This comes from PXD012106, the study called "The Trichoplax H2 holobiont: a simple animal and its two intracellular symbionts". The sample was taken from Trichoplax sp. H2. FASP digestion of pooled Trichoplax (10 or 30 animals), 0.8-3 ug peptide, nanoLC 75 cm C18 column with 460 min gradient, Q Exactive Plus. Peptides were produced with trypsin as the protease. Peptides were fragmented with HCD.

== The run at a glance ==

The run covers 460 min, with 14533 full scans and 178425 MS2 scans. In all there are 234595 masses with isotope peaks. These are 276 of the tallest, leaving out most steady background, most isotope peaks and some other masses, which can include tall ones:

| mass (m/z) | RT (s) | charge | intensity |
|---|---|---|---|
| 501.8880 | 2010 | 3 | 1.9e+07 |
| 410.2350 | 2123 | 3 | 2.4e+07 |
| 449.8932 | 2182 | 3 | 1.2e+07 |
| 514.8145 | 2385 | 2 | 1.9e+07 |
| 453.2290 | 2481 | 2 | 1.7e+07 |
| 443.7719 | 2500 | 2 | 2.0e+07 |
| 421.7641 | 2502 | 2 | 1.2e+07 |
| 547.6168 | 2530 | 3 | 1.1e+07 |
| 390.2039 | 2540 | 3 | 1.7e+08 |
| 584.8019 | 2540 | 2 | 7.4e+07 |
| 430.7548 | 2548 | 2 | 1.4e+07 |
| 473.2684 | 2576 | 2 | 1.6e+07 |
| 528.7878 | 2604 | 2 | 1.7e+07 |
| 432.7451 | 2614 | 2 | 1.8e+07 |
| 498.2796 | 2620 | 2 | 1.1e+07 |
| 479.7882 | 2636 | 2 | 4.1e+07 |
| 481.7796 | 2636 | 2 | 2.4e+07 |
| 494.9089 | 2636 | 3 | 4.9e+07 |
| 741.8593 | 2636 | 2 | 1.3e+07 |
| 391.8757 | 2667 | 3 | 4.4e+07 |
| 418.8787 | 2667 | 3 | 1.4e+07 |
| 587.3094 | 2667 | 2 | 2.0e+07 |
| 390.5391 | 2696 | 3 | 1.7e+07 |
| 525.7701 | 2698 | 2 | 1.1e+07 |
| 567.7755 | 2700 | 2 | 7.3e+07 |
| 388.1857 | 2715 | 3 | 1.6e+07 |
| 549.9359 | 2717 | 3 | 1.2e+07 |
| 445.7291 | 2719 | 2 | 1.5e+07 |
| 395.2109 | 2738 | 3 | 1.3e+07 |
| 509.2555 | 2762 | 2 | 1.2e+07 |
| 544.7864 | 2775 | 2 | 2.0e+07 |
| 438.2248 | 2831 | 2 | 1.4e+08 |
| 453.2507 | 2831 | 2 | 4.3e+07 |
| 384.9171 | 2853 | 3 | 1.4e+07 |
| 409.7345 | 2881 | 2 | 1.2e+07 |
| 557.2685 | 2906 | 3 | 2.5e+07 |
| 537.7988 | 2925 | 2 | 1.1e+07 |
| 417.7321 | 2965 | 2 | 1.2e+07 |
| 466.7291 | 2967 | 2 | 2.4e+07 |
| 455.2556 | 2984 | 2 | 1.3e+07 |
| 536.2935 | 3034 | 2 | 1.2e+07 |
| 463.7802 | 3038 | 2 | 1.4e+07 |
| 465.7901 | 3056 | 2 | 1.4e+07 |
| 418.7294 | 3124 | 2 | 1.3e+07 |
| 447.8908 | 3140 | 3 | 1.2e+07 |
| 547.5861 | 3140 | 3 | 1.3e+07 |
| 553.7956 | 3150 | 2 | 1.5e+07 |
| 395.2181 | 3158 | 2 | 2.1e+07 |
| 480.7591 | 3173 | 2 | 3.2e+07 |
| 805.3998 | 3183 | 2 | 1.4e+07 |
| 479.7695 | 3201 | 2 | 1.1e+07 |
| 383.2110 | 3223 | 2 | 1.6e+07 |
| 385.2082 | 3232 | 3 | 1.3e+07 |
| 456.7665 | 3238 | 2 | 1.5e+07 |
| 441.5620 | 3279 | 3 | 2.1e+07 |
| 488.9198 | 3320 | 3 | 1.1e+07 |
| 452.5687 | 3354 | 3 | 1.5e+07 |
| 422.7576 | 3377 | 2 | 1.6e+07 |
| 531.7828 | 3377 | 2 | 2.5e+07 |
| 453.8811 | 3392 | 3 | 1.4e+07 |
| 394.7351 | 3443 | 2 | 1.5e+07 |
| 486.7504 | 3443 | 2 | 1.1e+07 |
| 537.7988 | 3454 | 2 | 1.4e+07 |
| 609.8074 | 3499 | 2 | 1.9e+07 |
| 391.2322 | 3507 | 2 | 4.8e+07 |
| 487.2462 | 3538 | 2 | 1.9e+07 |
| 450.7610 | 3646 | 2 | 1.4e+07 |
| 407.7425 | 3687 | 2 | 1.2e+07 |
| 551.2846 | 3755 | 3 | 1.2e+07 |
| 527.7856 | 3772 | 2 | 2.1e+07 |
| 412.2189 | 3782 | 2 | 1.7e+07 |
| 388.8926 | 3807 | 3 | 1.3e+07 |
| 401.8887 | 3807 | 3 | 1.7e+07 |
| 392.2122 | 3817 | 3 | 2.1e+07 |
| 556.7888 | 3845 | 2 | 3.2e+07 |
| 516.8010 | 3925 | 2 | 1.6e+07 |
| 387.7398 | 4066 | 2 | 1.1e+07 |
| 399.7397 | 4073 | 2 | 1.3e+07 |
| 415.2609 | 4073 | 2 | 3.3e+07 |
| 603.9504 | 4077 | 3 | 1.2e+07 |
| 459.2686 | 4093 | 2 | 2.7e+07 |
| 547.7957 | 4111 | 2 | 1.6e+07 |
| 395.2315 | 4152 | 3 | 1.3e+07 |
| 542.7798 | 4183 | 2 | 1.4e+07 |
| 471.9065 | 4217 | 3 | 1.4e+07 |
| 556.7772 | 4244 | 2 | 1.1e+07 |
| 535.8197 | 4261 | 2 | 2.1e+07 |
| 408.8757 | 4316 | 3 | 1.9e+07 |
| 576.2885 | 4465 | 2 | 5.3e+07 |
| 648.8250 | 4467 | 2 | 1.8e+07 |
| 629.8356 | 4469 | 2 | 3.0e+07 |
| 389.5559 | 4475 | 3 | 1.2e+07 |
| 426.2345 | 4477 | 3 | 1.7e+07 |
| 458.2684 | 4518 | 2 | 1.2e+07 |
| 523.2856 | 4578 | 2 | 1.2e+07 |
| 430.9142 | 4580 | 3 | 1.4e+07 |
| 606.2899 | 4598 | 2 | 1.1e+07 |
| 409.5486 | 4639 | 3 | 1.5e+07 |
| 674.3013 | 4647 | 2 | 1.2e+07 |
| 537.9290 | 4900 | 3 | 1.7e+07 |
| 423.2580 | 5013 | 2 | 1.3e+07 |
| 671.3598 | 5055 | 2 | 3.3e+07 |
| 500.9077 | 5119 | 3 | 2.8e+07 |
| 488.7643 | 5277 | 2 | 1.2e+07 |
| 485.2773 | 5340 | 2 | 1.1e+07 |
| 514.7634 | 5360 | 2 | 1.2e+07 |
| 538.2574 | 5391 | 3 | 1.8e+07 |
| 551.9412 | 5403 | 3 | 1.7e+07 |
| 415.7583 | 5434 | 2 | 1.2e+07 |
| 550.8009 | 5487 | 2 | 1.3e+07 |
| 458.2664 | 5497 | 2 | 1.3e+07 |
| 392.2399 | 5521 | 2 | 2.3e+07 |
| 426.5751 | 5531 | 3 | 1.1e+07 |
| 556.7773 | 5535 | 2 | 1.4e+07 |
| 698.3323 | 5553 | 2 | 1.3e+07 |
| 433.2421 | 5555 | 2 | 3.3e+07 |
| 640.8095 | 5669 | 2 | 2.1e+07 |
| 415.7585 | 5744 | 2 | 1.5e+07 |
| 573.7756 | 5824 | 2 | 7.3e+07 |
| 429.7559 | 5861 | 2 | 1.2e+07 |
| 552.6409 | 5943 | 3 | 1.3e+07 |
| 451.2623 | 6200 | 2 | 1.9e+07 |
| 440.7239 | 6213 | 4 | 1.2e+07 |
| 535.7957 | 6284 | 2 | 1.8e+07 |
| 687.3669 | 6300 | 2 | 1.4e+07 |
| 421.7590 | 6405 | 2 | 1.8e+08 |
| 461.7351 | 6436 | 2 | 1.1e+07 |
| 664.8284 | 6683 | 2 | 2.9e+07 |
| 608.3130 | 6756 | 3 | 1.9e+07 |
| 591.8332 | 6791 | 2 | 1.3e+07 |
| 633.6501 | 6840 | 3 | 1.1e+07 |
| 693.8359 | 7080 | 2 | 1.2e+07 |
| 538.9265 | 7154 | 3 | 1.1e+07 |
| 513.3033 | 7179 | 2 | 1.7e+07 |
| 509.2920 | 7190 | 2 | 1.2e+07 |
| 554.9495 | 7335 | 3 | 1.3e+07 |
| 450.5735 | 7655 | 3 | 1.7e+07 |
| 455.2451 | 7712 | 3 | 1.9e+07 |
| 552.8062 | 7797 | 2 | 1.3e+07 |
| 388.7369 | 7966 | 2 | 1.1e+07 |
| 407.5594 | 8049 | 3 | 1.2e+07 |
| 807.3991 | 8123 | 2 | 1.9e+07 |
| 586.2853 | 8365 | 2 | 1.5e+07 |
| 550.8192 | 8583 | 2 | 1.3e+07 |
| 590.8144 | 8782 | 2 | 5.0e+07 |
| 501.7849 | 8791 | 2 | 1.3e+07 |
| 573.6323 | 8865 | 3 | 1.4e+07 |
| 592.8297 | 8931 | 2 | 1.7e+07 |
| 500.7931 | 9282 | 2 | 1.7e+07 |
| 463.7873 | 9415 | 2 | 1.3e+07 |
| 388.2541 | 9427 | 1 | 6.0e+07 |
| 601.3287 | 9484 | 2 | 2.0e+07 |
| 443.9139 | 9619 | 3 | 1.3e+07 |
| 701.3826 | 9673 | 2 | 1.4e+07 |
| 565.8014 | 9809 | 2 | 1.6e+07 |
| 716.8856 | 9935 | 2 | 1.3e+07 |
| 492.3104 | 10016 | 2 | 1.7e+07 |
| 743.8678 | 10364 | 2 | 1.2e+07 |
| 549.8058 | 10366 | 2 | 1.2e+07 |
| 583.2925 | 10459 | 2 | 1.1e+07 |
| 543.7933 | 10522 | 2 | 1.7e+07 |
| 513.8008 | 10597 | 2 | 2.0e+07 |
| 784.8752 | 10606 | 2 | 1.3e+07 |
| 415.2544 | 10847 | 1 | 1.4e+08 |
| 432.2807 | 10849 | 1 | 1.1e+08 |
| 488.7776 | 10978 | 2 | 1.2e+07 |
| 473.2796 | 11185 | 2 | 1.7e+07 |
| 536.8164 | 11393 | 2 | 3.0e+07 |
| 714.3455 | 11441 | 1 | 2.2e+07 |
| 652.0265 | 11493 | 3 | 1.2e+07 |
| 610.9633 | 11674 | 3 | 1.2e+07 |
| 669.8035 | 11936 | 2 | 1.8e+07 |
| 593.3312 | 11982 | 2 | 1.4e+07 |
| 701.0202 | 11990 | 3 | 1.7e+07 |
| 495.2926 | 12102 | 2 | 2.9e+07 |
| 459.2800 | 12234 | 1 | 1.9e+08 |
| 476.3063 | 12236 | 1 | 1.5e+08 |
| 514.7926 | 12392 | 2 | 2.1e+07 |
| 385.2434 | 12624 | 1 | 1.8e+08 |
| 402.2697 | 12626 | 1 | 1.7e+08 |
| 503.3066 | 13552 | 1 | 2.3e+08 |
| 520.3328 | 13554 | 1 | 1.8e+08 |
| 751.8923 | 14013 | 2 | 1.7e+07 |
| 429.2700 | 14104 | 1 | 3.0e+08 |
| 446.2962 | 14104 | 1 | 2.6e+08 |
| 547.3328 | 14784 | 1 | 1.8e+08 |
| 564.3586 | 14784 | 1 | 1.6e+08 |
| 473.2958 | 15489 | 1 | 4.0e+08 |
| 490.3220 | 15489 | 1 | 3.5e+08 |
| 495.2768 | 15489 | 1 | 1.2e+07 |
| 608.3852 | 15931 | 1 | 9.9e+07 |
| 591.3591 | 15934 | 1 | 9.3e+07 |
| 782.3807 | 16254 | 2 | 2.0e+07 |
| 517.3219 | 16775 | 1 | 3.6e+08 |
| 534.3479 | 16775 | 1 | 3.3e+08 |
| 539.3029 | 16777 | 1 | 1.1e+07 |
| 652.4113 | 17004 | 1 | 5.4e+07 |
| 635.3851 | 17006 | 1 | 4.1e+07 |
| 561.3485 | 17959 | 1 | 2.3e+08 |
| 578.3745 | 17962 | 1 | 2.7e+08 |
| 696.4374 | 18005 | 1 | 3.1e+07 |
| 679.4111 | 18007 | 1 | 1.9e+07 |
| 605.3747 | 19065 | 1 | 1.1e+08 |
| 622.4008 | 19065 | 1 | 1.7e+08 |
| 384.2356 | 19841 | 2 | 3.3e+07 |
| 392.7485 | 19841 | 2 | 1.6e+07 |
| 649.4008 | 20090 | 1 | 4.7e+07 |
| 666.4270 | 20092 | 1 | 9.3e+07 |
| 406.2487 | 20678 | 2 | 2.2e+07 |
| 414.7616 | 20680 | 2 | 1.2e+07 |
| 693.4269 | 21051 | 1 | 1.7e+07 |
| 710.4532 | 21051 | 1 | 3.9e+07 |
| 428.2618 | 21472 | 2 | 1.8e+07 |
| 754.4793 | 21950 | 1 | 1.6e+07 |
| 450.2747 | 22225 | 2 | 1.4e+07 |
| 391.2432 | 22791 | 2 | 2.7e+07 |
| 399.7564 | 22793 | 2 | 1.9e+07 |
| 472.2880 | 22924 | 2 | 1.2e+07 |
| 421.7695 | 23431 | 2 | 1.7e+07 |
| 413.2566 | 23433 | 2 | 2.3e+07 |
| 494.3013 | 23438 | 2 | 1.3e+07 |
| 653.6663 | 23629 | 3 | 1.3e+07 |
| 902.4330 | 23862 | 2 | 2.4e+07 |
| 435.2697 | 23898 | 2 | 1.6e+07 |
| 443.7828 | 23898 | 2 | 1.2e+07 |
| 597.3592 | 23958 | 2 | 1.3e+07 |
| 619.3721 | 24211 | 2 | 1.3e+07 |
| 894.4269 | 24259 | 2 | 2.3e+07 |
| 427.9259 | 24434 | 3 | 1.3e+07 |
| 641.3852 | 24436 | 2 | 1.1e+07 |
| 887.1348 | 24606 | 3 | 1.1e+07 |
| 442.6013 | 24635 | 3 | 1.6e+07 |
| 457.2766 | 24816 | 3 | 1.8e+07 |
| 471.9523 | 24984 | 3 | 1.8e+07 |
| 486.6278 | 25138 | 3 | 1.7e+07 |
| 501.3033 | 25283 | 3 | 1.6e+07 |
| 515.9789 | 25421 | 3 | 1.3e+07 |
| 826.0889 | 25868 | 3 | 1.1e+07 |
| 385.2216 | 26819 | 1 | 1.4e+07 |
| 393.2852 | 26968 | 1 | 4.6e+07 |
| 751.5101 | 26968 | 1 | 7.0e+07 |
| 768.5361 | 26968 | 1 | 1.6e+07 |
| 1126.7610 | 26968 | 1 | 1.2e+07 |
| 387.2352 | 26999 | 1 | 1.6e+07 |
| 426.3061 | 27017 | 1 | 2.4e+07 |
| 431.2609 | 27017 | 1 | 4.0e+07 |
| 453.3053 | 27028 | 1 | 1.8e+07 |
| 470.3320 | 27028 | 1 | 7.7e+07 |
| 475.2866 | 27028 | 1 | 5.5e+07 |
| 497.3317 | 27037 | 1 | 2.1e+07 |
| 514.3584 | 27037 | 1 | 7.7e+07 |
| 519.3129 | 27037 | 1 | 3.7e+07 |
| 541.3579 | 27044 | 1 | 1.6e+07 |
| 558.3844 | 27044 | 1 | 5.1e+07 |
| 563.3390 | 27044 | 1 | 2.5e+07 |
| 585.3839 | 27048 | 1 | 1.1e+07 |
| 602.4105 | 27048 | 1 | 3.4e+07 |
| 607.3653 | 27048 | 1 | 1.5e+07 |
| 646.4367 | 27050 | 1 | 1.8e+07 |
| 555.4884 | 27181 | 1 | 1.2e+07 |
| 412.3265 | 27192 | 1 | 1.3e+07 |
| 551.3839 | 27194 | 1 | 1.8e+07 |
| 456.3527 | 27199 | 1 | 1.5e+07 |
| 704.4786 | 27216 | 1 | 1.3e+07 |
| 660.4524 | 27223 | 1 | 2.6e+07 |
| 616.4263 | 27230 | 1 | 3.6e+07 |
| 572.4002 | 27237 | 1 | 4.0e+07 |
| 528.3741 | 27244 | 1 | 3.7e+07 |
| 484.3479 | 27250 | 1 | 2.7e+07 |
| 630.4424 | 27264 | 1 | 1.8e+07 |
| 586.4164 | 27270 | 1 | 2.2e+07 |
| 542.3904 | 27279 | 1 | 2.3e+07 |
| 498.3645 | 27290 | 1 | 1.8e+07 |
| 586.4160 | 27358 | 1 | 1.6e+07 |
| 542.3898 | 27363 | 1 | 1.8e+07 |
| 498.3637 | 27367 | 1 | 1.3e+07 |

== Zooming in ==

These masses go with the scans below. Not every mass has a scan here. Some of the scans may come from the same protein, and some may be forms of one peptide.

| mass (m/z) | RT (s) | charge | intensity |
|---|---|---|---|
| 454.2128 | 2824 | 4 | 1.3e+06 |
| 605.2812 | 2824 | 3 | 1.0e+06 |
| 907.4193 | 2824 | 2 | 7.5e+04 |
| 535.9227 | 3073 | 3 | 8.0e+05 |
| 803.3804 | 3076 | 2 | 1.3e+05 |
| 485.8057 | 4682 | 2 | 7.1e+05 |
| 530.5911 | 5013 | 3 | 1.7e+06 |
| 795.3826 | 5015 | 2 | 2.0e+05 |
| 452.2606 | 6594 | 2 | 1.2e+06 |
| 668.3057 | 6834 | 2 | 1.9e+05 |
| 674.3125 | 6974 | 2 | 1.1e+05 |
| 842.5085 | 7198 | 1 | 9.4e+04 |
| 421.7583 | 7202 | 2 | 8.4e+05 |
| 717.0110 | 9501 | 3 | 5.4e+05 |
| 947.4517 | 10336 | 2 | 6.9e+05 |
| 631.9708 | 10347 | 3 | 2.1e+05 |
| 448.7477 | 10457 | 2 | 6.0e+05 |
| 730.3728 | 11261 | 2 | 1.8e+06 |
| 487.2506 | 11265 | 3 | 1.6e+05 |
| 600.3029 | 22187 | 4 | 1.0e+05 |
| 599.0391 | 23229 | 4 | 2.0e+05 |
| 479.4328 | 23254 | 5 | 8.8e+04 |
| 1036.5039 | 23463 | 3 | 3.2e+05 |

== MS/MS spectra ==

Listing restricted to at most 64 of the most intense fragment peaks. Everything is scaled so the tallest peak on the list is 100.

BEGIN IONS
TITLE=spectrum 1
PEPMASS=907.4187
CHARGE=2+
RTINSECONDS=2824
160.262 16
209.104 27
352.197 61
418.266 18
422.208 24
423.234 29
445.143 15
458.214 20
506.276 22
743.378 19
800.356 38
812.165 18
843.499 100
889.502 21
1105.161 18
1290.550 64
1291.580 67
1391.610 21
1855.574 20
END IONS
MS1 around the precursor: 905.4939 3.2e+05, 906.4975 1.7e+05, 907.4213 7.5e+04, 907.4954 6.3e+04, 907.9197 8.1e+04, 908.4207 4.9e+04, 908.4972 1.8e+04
Peaks accounted for:
352.197,b3
423.234,b4
506.276,b5-H2O
800.356,y14++
1290.550,y11
1391.610,y12
Assignment: ITHATPSSSYAHC[Carbamidomethyl]PER
ID confidence: 0.90

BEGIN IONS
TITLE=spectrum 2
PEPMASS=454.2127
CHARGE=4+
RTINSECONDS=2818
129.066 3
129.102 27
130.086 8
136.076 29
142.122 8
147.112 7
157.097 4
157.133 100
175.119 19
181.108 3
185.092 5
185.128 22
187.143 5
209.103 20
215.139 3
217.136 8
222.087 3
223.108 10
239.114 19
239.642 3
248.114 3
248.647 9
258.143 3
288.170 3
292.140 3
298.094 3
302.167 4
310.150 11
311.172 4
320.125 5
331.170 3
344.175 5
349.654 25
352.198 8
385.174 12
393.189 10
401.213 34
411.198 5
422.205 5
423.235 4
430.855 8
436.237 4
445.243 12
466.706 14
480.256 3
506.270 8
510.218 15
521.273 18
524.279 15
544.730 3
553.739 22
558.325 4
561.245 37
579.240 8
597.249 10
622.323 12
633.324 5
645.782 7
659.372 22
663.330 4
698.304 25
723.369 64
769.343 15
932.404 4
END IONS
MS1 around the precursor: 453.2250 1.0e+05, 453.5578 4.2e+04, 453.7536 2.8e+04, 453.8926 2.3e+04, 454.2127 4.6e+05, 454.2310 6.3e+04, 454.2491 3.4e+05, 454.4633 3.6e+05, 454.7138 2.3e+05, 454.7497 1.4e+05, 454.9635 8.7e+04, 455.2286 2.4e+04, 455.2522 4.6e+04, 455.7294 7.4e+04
Peaks accounted for:
136.076,immonium Y
157.097,internal-PS-CO
175.119,y1
181.108,internal-HA-CO
185.092,internal-PS
187.143,a2
209.103,internal-HA
215.139,b2
239.114,internal-TH
292.140,internal-THA-H2O
298.094,internal-HC[Carbamidomethyl]
302.167,b6-H2O++
310.150,internal-THA
311.172,b6++
349.654,y5++
352.198,b3
385.174,y6++
401.213,y3
411.198,internal-THAT
423.235,b4
430.855,y11+++
466.706,y7++
506.270,b5-H2O
510.218,y8++
524.279,b5
544.730,y9-H2O++
553.739,y9++
561.245,y4
597.249,y10++
645.782,y11++
698.304,y5
769.343,y6
932.404,y7
Assignment: ITHATPSSSYAHC[Carbamidomethyl]PER
ID confidence: 0.99
Probably mixed in: AITTVM[Oxidation]QK, charge 2, m/z 454.25; its peaks: y1 147.112, b2 185.128, y3 422.205, y4 521.273, y5 622.323, b6 633.324, y6 723.369

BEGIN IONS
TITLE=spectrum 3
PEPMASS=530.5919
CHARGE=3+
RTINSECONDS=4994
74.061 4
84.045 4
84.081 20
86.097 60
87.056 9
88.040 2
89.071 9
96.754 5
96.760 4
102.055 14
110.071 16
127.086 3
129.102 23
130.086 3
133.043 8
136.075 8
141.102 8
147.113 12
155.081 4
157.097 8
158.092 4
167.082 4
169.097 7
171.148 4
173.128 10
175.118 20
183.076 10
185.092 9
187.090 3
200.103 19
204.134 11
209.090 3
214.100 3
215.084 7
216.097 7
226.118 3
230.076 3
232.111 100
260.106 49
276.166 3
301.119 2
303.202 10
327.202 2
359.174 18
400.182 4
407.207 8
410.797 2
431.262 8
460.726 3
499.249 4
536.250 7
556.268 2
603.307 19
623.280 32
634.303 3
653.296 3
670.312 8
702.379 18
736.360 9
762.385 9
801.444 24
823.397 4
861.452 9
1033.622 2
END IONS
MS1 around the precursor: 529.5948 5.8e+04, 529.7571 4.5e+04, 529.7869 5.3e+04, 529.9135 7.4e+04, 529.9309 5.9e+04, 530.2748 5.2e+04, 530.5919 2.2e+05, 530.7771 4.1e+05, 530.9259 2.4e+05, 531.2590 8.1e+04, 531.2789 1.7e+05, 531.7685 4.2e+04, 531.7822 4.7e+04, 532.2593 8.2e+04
Peaks accounted for:
74.061,immonium T
84.045,immonium E-H2O
84.081,immonium K-NH3
86.097,immonium L/I
87.056,a1
102.055,immonium E
158.092,y1-NH3
175.118,y1
226.118,b2-NH3
276.166,y2
407.207,y3
460.726,y8++
536.250,y4
623.280,y5
653.296,b7-NH3
670.312,b7
736.360,y6
823.397,y7
Assignment: NKGPSGEPSISEMTR
ID confidence: 0.99
Probably mixed in: C[Carbamidomethyl]VVVGDGAVGK, charge 2, m/z 530.78; its peaks: y1 147.113, y2 204.134, b2 260.106, y3 303.202, b3 359.174, y5 431.262, y7 603.307, y8 702.379, y9 801.444

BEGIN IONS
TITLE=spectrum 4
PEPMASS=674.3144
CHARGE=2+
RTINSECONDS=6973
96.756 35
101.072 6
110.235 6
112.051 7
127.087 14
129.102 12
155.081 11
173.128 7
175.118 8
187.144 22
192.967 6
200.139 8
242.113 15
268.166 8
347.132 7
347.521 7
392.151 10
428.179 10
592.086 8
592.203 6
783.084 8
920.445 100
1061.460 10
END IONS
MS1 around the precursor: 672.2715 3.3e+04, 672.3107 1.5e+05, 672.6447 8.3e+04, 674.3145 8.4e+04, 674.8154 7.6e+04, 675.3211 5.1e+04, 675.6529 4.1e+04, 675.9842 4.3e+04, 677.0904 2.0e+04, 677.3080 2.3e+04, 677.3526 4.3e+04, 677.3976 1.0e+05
Peaks accounted for:
127.087,a2
155.081,b2
175.118,y1
242.113,b3
428.179,b5
920.445,y8
Assignment: GPSGEPSISEMTR
ID confidence: 0.90

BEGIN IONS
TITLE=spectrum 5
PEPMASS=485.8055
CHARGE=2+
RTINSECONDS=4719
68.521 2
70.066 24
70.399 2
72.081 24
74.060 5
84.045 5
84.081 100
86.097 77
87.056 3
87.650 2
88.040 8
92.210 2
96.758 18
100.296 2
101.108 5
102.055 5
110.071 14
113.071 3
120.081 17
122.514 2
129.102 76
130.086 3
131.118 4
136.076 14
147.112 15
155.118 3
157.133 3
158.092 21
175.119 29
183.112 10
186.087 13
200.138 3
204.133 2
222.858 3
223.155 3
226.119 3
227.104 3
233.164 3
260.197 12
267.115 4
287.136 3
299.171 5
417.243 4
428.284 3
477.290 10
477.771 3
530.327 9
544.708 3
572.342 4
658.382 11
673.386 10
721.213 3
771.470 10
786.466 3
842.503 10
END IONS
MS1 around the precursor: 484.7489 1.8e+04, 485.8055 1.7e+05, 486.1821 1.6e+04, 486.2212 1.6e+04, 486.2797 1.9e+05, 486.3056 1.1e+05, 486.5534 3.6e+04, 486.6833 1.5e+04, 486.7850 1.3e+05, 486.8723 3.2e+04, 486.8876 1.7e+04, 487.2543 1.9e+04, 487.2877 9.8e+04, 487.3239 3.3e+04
Peaks accounted for:
84.045,immonium E-H2O
84.081,immonium K-NH3
86.097,immonium L/I
101.108,a1
102.055,immonium E
158.092,y1-NH3
175.119,y1
183.112,b2-NH3
200.138,b2
287.136,y2-NH3
417.243,y3
477.290,precursor-NH3++
530.327,y4
658.382,y5
771.470,y6
842.503,y7
Assignment: KAIQILER
ID confidence: 0.99

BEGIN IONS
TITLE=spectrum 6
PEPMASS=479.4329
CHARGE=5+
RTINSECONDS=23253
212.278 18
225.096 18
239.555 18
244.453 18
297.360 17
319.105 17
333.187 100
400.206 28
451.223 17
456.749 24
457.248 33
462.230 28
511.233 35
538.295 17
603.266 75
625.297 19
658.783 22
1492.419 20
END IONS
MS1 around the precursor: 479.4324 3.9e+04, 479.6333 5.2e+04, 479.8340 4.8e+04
Peaks accounted for:
225.096,internal-SH
333.187,y3
400.206,b7++
456.749,b8++
462.230,y4
511.233,y8++
603.266,y10++
625.297,y5
658.783,y11-H2O++
Assignment: KTDHLFGLFEPSHMQYESAR
ID confidence: 0.90

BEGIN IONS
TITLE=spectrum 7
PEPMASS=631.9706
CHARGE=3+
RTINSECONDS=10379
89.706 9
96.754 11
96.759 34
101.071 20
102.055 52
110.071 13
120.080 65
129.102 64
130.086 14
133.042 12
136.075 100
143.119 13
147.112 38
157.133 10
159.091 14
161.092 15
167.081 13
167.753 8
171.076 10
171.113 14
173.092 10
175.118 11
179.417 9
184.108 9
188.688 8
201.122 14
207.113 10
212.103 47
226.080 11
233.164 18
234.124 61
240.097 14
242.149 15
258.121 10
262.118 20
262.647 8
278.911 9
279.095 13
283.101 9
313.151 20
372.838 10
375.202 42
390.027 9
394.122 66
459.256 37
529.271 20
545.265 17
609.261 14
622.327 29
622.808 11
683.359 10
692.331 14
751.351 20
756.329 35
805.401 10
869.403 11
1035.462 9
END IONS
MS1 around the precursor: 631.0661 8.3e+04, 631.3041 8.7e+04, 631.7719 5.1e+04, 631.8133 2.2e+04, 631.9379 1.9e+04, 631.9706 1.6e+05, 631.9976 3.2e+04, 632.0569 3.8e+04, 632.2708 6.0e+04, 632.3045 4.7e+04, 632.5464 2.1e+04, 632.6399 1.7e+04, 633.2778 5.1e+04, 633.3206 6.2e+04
Peaks accounted for:
101.071,immonium Q
102.055,immonium E
120.080,immonium F
129.102,y1-H2O
130.086,y1-NH3
136.075,immonium Y
147.112,y1
173.092,y3-NH3++
234.124,a2
262.118,b2
313.151,internal-PNT
375.202,b3
459.256,y4
Assignment: NFIPNTQNDVEYPNTK
ID confidence: 0.90

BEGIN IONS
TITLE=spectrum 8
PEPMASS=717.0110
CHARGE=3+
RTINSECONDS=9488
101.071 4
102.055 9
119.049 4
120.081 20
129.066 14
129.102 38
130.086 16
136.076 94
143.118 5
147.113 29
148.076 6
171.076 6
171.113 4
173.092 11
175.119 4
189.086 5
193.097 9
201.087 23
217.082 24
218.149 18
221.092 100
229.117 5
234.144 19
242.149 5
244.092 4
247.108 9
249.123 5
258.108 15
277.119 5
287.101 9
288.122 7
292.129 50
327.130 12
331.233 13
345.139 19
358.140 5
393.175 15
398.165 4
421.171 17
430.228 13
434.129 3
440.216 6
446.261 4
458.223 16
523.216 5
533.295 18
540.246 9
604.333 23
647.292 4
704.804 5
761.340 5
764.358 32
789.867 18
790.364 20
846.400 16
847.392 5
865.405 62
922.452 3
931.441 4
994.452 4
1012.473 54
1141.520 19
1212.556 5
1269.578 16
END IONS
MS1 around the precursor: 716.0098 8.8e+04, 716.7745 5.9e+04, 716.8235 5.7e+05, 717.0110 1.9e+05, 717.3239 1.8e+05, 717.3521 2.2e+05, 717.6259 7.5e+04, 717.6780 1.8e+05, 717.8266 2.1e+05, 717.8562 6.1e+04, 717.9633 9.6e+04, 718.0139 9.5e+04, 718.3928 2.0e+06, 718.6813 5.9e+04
Peaks accounted for:
102.055,immonium E
129.102,y1-H2O
130.086,y1-NH3
147.113,y1
189.086,a2
217.082,b2
234.144,y2
242.149,internal-AGI
244.092,internal-DAG
288.122,b3
327.130,b4-H2O
345.139,b4
430.228,a5
440.216,b5-H2O
458.223,b5
647.292,y12++
704.804,y13++
761.340,y14++
789.867,y15++
790.364,y15++ isotope
846.400,y16++
922.452,y18-H2O++
931.441,y18++
Assignment: TDAGIIGLDENSVRGDC[Carbamidomethyl]AASK
ID confidence: 0.99
Probably mixed in: YGAEFTC[Carbamidomethyl]ASDLAK, charge 2, m/z 716.82; its peaks: y2 218.149, b2 221.092, b3 292.129, y3 331.233, b4 421.171, y4 446.261, y7 764.358, y8 865.405, y9 1012.473, y10 1141.520, y11 1212.556, y12 1269.578

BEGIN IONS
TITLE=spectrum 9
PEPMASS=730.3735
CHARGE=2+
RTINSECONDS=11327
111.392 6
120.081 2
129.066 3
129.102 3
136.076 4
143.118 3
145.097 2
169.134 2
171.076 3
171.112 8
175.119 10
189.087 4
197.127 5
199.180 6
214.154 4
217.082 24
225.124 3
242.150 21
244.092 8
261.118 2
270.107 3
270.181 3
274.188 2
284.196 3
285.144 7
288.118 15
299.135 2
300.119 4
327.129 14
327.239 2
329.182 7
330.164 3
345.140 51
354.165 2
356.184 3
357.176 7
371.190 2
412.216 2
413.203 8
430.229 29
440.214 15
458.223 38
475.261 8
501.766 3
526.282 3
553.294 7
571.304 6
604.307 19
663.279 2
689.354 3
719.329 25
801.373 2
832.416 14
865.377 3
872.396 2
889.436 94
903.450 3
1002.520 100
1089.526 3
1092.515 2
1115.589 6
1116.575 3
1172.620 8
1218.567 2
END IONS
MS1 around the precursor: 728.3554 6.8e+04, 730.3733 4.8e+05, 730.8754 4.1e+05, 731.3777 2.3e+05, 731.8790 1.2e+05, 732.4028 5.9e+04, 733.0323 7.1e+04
Compared with scan 8, this peptide measures about 689.28 Da lighter. The peaks in common include scan 8's b2, b3, b4 and b5. Moved by the same mass, divided by the ion's charge: scan 8's y16++ to 501.766 (y9++ here).
Peaks accounted for:
129.066,internal-AG
143.118,internal-GI-CO
171.112,internal-GI
175.119,y1
189.087,a2
217.082,b2
242.150,internal-AGI
244.092,internal-EN
270.107,b3-H2O
274.188,y2
284.196,internal-GII
288.118,b3
327.129,b4-H2O
345.140,b4
357.176,internal-DAGI
430.229,a5
440.214,b5-H2O
458.223,b5
475.261,y4
501.766,y9++
553.294,b6-H2O
571.304,b6
604.307,y5
719.329,y6
832.416,y7
889.436,y8
1002.520,y9
1172.620,y11
Assignment: TDAGIIGLDENSVR
ID confidence: 0.99

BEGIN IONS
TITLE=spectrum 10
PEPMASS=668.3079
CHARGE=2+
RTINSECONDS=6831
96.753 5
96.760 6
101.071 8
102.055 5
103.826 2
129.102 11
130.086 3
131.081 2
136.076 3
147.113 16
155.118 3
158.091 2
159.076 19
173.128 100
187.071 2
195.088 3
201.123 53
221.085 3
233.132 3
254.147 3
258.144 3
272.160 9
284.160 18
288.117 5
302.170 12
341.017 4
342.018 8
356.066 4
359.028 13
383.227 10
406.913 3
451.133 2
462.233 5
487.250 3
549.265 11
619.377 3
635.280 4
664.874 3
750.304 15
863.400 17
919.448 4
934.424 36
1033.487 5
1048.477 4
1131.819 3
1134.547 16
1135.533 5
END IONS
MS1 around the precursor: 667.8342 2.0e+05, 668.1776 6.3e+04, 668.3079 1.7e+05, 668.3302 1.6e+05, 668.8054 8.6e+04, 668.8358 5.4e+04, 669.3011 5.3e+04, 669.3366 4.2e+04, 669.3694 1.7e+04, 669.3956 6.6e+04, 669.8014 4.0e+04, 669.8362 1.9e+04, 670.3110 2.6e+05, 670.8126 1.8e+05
Peaks accounted for:
101.071,immonium Q
102.055,immonium E
129.102,y1-H2O
130.086,y1-NH3
131.081,a2
147.113,y1
159.076,b2
258.144,y2-H2O
288.117,b3
462.233,y3
549.265,y4
919.448,y7
Assignment: TGEEEQLSWEK
ID confidence: 0.99

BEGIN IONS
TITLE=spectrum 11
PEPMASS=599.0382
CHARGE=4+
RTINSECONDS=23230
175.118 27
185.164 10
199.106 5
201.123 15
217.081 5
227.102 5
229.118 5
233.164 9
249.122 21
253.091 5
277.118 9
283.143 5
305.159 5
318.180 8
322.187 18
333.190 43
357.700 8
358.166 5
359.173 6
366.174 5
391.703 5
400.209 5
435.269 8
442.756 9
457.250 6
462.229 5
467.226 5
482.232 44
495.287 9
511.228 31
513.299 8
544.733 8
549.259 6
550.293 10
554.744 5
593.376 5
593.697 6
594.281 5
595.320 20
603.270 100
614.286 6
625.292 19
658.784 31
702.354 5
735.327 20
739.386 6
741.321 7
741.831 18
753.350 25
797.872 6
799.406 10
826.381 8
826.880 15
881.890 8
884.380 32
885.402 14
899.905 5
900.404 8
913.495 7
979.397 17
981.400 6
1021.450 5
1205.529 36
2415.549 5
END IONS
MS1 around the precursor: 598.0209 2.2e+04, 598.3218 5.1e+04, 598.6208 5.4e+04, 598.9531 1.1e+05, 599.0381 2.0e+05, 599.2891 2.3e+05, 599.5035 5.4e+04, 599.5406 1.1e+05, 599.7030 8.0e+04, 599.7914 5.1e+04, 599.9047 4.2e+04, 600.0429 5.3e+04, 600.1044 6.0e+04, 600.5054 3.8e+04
Same neutral mass as scan 6, at another charge and at about the same time. Recurring here: that scan's b7++, y3, y4, y5, y8++ and y10++.
Peaks accounted for:
175.118,y1
199.106,internal-EP-CO
217.081,internal-TD
227.102,internal-EP
249.122,internal-FE-CO
253.091,internal-DH
277.118,internal-FE
318.180,internal-LFG
333.190,y3
366.174,internal-DHL
391.703,b7-NH3++
400.209,b7++
462.229,y4
467.226,internal-TDHL
482.232,b4
511.228,y8++
554.744,y9++
595.320,b5
603.270,y10++
625.292,y5
658.784,y11-H2O++
741.321,y12++
753.350,y6
797.872,y13++
799.406,b7
826.381,y14++
826.880,y14++ isotope
884.380,y7
899.905,y15++
900.404,y15++ isotope
1021.450,y8
1205.529,y10
Assignment: KTDHLFGLFEPSHMQYESAR
ID confidence: 0.99

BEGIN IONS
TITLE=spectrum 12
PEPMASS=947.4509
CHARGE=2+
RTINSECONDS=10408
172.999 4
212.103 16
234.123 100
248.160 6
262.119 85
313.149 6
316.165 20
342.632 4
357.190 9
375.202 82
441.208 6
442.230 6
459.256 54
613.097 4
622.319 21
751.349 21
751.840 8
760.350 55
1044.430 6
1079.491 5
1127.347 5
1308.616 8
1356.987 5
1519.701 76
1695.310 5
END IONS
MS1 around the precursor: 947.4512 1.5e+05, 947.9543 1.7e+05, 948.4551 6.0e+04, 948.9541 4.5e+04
The same neutral mass as scan 7, in a different charge state and at about the same time. The peaks in common include scan 7's b2, b3 and y4.
Peaks accounted for:
212.103,internal-PN
234.123,a2
248.160,y2
262.119,b2
313.149,internal-PNT
357.190,b3-H2O
375.202,b3
441.208,internal-PNTQ
442.230,y4-NH3
459.256,y4
622.319,y5
751.840,y13-NH3++
760.350,y13++
1079.491,y9
1308.616,y11
1519.701,y13
Assignment: NFIPNTQNDVEYPNTK
ID confidence: 0.99

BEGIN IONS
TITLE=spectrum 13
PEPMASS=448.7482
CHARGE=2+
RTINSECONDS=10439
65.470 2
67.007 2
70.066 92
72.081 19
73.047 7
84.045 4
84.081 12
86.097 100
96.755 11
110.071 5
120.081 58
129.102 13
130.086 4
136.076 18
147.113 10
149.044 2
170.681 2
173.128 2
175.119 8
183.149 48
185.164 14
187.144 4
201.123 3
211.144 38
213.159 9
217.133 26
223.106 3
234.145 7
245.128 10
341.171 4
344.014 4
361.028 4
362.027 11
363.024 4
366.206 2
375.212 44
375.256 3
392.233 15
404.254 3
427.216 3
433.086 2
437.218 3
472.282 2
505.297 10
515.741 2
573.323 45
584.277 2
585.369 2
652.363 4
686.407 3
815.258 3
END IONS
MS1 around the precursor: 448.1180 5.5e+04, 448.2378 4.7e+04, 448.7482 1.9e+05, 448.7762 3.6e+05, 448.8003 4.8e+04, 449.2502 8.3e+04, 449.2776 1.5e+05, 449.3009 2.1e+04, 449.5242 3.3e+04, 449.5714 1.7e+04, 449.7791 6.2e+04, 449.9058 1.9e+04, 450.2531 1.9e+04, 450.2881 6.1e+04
Peaks accounted for:
70.066,immonium P
84.081,immonium K-NH3
86.097,immonium L/I
120.081,immonium F
129.102,y1-H2O
130.086,y1-NH3
147.113,y1
173.128,internal-LS-CO
201.123,internal-LS
217.133,a2
234.145,y2
245.128,b2
366.206,y7-H2O++
375.212,y7++
404.254,y4
505.297,y5
652.363,y6
Assignment: FPFTGLSK
ID confidence: 0.99

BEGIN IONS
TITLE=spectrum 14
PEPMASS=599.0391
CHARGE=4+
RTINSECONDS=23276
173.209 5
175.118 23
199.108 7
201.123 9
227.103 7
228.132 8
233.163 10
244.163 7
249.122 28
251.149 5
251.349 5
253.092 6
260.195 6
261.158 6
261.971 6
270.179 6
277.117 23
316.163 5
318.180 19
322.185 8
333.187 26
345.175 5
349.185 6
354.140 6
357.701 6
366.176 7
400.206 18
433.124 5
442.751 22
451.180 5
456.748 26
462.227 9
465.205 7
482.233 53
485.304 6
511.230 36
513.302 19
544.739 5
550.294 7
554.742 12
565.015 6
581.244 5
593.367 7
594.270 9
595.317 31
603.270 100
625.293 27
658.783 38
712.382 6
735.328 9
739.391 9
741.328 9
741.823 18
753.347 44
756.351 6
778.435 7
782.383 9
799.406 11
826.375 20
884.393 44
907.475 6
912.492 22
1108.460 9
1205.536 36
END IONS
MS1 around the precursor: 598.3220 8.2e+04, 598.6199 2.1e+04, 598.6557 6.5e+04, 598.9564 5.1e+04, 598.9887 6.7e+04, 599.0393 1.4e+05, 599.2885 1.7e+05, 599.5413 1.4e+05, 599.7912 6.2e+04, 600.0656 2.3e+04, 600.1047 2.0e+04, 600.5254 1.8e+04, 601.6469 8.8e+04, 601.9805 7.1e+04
The same neutral mass as scan 6, in a different charge state and at about the same time. Shared peaks include that scan's b7++, b8++, y3, y4, y5, y8++ and y10++.
Peaks accounted for:
175.118,y1
199.108,b5+++
227.103,internal-EP
233.163,internal-LF-CO
249.122,internal-FE-CO
251.149,internal-HL
253.092,internal-DH
261.158,internal-LF
277.117,internal-FE
316.163,y3-NH3
318.180,internal-LFG
333.187,y3
345.175,b3
354.140,internal-TDH
366.176,internal-DHL
400.206,b7++
451.180,internal-YESA
456.748,b8++
462.227,y4
465.205,b4-NH3
482.233,b4
511.230,y8++
554.742,y9++
581.244,internal-PSHMQ
594.270,y10-H2O++
595.317,b5
603.270,y10++
625.293,y5
658.783,y11-H2O++
735.328,y6-H2O
741.328,y12++
753.347,y6
782.383,b7-NH3
799.406,b7
826.375,y14++
884.393,y7
912.492,b8
1205.536,y10
Assignment: KTDHLFGLFEPSHMQYESAR
ID confidence: 0.99

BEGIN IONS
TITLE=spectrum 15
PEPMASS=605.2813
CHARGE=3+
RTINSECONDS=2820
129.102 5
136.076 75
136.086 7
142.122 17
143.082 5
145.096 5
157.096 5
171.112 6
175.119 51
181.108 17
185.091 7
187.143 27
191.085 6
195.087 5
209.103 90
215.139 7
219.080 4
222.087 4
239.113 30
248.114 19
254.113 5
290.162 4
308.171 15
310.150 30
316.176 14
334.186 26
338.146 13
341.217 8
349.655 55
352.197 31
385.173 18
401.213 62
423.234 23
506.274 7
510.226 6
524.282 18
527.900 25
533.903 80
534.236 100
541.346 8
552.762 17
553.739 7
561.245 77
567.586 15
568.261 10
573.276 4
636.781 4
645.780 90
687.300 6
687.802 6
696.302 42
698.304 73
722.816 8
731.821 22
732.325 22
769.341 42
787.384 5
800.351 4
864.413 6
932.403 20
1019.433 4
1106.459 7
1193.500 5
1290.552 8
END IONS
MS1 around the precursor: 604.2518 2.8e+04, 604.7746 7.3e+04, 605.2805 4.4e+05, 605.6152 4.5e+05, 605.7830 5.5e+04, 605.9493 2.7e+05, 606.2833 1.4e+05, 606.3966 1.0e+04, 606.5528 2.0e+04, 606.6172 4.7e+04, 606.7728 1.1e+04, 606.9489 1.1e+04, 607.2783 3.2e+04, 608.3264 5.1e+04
Same neutral mass as scan 2, at another charge and at about the same time. Recurring here: scan 2's y5, y5++, y6, y6++, y7, y8++, y9++ and y11++.
Peaks accounted for:
136.076,immonium Y
157.096,internal-PS-CO
175.119,y1
181.108,internal-HA-CO
185.091,internal-PS
187.143,a2
209.103,internal-HA
215.139,b2
239.113,internal-TH
310.150,internal-THA
334.186,b3-H2O
349.655,y5++
352.197,b3
385.173,y6++
401.213,y3
423.234,b4
506.274,b5-H2O
510.226,y8++
524.282,b5
533.903,y14+++
534.236,y14+++ isotope
553.739,y9++
561.245,y4
567.586,y15+++
645.780,y11++
687.300,y12-H2O++
687.802,y12-H2O++ isotope
696.302,y12++
698.304,y5
722.816,y13-H2O++
731.821,y13++
732.325,y13++ isotope
769.341,y6
800.351,y14++
864.413,b9-H2O
932.403,y7
1019.433,y8
1106.459,y9
1193.500,y10
1290.552,y11
Assignment: ITHATPSSSYAHC[Carbamidomethyl]PER
ID confidence: 0.99

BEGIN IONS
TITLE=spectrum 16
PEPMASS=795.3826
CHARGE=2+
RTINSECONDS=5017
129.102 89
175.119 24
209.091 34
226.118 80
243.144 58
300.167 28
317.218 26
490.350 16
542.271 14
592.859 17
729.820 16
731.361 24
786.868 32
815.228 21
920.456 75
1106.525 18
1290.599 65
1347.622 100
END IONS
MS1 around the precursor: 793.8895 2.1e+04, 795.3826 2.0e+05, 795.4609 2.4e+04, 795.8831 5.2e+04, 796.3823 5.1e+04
Peaks accounted for:
175.119,y1
226.118,b2-NH3
243.144,b2
300.167,b3
786.868,precursor-NH3++
920.456,y8
1290.599,y12
1347.622,y13
Assignment: NKGPSGEPSISEMTR
ID confidence: 0.90

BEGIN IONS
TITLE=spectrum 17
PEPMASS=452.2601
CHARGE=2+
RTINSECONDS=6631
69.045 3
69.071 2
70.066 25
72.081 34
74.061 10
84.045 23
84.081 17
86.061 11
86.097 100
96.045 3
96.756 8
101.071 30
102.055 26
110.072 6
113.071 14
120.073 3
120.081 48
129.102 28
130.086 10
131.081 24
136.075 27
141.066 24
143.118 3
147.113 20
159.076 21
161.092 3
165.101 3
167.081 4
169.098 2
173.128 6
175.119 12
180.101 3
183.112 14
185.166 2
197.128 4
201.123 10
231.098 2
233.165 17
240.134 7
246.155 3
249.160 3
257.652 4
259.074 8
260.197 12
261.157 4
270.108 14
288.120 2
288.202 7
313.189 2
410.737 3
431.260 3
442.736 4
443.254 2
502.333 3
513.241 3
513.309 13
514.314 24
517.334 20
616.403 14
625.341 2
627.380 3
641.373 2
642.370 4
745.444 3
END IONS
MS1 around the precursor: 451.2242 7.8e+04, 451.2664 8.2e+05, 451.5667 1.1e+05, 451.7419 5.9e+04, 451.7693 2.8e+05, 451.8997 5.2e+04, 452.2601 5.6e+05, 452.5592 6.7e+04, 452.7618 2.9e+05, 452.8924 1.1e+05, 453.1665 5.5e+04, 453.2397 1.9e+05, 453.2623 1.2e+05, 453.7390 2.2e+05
Peaks accounted for:
72.081,immonium V
74.061,immonium T
84.045,immonium E-H2O
84.081,immonium K-NH3
86.097,immonium L/I
102.055,immonium E
129.102,y1-H2O
130.086,y1-NH3
131.081,a2
141.066,b2-H2O
147.113,y1
159.076,b2
260.197,y2
270.108,b3-H2O
288.120,b3
443.254,precursor-H2O++
517.334,y5
616.403,y6
745.444,y7
Assignment: GTEVGSILK
ID confidence: 0.99

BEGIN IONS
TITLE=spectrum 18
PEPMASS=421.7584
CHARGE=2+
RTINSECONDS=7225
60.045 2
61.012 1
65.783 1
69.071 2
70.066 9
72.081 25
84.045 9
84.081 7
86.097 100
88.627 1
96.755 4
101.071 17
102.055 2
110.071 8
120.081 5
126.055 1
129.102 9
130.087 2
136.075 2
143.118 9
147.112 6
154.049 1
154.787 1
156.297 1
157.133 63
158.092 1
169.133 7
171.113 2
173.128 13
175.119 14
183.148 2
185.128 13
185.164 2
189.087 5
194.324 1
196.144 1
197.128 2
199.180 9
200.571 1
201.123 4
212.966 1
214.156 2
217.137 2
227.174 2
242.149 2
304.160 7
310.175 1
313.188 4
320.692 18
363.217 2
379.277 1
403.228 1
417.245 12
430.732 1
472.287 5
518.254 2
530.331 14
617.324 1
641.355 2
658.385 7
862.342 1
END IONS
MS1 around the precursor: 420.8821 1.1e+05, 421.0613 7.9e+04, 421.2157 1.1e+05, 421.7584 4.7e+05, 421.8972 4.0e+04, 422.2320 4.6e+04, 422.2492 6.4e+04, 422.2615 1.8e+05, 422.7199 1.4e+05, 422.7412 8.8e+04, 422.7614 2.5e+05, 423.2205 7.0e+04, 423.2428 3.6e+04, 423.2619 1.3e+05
Relative to scan 5, this peptide measures about 128.09 Da lighter. Recurring here: that scan's y1, y3, y4 and y5.
Peaks accounted for:
84.045,immonium E-H2O
86.097,immonium L/I
101.071,immonium Q
102.055,immonium E
157.133,a2
158.092,y1-NH3
175.119,y1
185.128,b2
199.180,internal-IL-CO
214.156,internal-IQ-CO
227.174,internal-IL
242.149,internal-IQ
304.160,y2
313.188,b3
320.692,y5-H2O++
417.245,y3
530.331,y4
641.355,y5-NH3
658.385,y5
Assignment: AIQILER
ID confidence: 0.99

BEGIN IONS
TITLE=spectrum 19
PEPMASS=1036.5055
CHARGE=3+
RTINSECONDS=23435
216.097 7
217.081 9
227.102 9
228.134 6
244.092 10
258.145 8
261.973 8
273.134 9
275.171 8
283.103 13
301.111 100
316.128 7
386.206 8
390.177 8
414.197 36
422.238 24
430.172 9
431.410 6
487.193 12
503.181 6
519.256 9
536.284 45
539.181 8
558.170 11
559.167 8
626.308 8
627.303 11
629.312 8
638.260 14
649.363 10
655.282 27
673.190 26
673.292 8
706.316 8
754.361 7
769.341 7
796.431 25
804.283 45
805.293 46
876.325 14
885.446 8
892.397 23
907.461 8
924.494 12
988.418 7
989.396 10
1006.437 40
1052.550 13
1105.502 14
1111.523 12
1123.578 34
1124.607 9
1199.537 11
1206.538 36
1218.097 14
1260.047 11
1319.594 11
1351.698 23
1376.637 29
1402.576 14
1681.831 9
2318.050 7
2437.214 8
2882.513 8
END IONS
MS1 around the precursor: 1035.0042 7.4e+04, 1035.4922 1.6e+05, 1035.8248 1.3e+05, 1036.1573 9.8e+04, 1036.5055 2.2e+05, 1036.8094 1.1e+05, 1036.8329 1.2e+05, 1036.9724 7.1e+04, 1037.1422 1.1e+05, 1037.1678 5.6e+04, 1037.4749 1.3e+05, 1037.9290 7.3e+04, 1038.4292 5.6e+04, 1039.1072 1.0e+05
Peaks accounted for:
258.145,y2-NH3
273.134,a2
275.171,y2
390.177,internal-NFQ
422.238,y3
430.172,b3
487.193,b4
519.256,y4-NH3
536.284,y4
626.308,internal-PSLAEQ
649.363,y5
655.282,b6-H2O
673.292,b6
796.431,y6
907.461,y7-NH3
924.494,y7
1052.550,y8
1123.578,y9
1218.097,y21++
1351.698,y11
1681.831,y14
Assignment: NWEGSVPSLAEQQGC[Carbamidomethyl]IDIAQQFINFQK
ID confidence: 0.99

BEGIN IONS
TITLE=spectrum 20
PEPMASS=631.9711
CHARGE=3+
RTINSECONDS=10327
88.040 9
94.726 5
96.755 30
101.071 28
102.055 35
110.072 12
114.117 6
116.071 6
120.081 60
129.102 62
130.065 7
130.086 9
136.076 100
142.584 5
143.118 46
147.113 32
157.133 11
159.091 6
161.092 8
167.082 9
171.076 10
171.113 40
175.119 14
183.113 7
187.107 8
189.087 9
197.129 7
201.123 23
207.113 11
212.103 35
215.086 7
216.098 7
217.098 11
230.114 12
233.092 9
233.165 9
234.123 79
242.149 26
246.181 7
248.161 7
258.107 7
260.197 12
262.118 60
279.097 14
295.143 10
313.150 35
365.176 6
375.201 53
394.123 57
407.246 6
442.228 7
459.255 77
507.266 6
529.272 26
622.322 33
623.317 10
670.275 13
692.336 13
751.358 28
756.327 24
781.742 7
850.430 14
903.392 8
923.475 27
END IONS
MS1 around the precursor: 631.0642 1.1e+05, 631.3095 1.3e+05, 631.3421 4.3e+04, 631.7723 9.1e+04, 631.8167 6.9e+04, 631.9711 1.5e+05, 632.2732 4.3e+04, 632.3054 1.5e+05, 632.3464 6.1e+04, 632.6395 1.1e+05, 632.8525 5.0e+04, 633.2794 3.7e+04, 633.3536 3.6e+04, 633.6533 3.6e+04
The same precursor as scan 7. The peaks in common include that scan's b2, b3, y1 and y4.
Peaks accounted for:
88.040,immonium D
101.071,immonium Q
102.055,immonium E
116.071,y2-NH3++
120.081,immonium F
129.102,y1-H2O
130.086,y1-NH3
136.076,immonium Y
147.113,y1
212.103,internal-PN
216.098,internal-NT
230.114,internal-TQ
234.123,a2
248.161,y2
262.118,b2
295.143,internal-PNT-H2O
313.150,internal-PNT
375.201,b3
442.228,y4-NH3
459.255,y4
622.322,y5
670.275,internal-PNTQND
751.358,y6
850.430,y7
Assignment: NFIPNTQNDVEYPNTK
ID confidence: 0.99

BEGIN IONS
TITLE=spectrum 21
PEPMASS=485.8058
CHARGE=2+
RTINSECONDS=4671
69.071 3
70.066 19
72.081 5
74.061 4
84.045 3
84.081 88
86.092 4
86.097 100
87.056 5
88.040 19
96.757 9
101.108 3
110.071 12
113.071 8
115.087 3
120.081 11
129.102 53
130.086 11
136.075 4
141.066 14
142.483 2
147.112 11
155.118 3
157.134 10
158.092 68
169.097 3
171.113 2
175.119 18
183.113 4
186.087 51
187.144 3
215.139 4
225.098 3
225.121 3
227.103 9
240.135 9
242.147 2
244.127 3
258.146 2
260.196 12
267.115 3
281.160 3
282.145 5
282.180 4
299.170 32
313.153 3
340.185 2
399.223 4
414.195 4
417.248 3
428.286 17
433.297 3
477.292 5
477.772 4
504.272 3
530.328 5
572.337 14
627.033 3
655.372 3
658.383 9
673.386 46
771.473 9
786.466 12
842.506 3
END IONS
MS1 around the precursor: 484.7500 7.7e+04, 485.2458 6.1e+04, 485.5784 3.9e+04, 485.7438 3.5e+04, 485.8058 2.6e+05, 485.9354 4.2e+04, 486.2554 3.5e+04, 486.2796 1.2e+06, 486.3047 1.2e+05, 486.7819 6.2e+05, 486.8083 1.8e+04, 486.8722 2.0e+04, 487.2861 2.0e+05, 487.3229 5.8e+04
Same precursor as scan 5. The peaks in common include that scan's y1, y3, y4, y5, y6 and y7.
Peaks accounted for:
84.045,immonium E-H2O
84.081,immonium K-NH3
86.097,immonium L/I
101.108,a1
158.092,y1-NH3
175.119,y1
183.113,b2-NH3
417.248,y3
477.292,precursor-NH3++
530.328,y4
658.383,y5
771.473,y6
842.506,y7
Assignment: KAIQILER
ID confidence: 0.99
Probably mixed in: NAITGSPAIK, charge 2, m/z 486.28; its peaks: y1 147.112, b2 186.087, y2 260.196, b3 299.170, y4 428.286, y6 572.337, y7 673.386, y8 786.466

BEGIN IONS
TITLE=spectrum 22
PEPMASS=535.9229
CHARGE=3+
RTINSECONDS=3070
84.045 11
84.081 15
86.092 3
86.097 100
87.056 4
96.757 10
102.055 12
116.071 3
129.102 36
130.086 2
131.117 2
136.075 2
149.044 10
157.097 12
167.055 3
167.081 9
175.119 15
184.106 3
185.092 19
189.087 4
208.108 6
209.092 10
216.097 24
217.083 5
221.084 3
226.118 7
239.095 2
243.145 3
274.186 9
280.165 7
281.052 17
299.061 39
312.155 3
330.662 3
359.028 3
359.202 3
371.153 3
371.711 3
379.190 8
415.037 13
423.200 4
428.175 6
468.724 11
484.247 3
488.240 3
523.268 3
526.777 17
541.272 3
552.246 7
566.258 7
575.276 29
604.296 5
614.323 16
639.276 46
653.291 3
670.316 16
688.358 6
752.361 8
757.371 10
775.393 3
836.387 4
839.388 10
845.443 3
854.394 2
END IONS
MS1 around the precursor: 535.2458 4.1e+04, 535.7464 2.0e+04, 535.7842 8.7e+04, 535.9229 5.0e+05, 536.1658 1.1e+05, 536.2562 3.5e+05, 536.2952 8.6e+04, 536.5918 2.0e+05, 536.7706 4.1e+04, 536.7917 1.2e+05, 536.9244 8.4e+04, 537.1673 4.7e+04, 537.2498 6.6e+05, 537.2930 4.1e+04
Against scan 3, this peptide measures about 15.99 Da heavier. Shared peaks include that scan's b7 and y1. Shifted by that mass: scan 3's y3 to 423.200, y4 to 552.246, y5 to 639.276, y6 to 752.361, y7 to 839.388.
Peaks accounted for:
84.045,immonium E-H2O
84.081,immonium K-NH3
86.097,immonium L/I
87.056,a1
102.055,immonium E
175.119,y1
226.118,b2-NH3
243.145,b2
359.202,y3-CH4SO
371.153,internal-PSGE
423.200,y3
468.724,y8++
484.247,b5
523.268,b6-H2O
541.272,b6
552.246,y4
575.276,y5-CH4SO
639.276,y5
653.291,b7-NH3
670.316,b7
688.358,y6-CH4SO
752.361,y6
775.393,y7-CH4SO
836.387,b9-H2O
839.388,y7
854.394,b9
Assignment: NKGPSGEPSISEM[Oxidation]TR
ID confidence: 0.99

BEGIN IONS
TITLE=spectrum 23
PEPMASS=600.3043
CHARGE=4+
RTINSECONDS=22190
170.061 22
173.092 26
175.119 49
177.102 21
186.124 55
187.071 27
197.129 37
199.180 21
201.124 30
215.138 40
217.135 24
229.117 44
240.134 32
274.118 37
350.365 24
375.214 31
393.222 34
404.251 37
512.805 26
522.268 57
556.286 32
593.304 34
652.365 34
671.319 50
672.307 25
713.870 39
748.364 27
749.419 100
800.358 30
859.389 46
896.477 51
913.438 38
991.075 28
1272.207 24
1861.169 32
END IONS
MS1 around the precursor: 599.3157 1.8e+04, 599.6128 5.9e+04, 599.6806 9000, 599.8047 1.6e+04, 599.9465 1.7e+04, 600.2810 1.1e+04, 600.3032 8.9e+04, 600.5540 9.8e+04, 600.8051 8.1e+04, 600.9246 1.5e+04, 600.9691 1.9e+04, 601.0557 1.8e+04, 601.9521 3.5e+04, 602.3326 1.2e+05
Against scan 13, the neutral mass is about 1501.71 Da heavier. Shared peaks include that scan's y4, y6 and y7++.
Peaks accounted for:
186.124,b2
375.214,y7++
404.251,y4
652.365,y6
713.870,y12++
749.419,y7
859.389,b8
896.477,y8
Assignment: GKTGEEEQLSWEKFPFTGLSK
ID confidence: 0.90

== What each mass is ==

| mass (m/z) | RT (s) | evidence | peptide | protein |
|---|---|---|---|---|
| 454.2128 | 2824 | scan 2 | ITHATPSSSYAHC[Carbamidomethyl]PER | Alkaline phosphatase (B3RR73) |
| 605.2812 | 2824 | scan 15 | ITHATPSSSYAHC[Carbamidomethyl]PER | Alkaline phosphatase (B3RR73) |
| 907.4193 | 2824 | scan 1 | ITHATPSSSYAHC[Carbamidomethyl]PER | Alkaline phosphatase (B3RR73) |
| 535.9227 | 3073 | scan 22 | NKGPSGEPSISEM[Oxidation]TR | Alkaline phosphatase (B3RR73) |
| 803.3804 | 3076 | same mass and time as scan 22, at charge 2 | NKGPSGEPSISEM[Oxidation]TR | Alkaline phosphatase (B3RR73) |
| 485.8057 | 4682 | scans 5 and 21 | KAIQILER | Alkaline phosphatase (B3RR73) |
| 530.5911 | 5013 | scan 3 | NKGPSGEPSISEMTR | Alkaline phosphatase (B3RR73) |
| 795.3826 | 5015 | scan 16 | NKGPSGEPSISEMTR | Alkaline phosphatase (B3RR73) |
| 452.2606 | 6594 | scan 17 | GTEVGSILK | Alkaline phosphatase (B3RR73) |
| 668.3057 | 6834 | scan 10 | TGEEEQLSWEK | Alkaline phosphatase (B3RR73) |
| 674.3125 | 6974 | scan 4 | GPSGEPSISEMTR | Alkaline phosphatase (B3RR73) |
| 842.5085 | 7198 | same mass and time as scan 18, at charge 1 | AIQILER | Alkaline phosphatase (B3RR73) |
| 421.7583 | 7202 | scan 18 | AIQILER | Alkaline phosphatase (B3RR73) |
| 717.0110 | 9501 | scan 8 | TDAGIIGLDENSVRGDC[Carbamidomethyl]AASK | Alkaline phosphatase (B3RR73) |
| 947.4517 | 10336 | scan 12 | NFIPNTQNDVEYPNTK | Alkaline phosphatase (B3RR73) |
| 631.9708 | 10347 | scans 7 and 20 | NFIPNTQNDVEYPNTK | Alkaline phosphatase (B3RR73) |
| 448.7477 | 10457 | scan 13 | FPFTGLSK | Alkaline phosphatase (B3RR73) |
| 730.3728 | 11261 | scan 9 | TDAGIIGLDENSVR | Alkaline phosphatase (B3RR73) |
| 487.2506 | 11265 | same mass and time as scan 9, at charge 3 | TDAGIIGLDENSVR | Alkaline phosphatase (B3RR73) |
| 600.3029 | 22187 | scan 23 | GKTGEEEQLSWEKFPFTGLSK | Alkaline phosphatase (B3RR73) |
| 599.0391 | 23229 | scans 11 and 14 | KTDHLFGLFEPSHMQYESAR | Alkaline phosphatase (B3RR73) |
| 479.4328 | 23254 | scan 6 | KTDHLFGLFEPSHMQYESAR | Alkaline phosphatase (B3RR73) |
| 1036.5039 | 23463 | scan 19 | NWEGSVPSLAEQQGC[Carbamidomethyl]IDIAQQFINFQK | Alkaline phosphatase (B3RR73) |

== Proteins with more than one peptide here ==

- Scans 1, 2, 3, 4, 5, 6, 7, 8, 9, 10, 11, 12, 13, 14, 15, 16, 17, 18, 19, 20, 21, 22 and 23: 14 peptides of Alkaline phosphatase (TRIADDRAFT_22012, B3RR73, Trichoplax adhaerens). These scans cover residues 42-62, 86-115, 132-174, 189-204 and 241-283 of its 486 residues.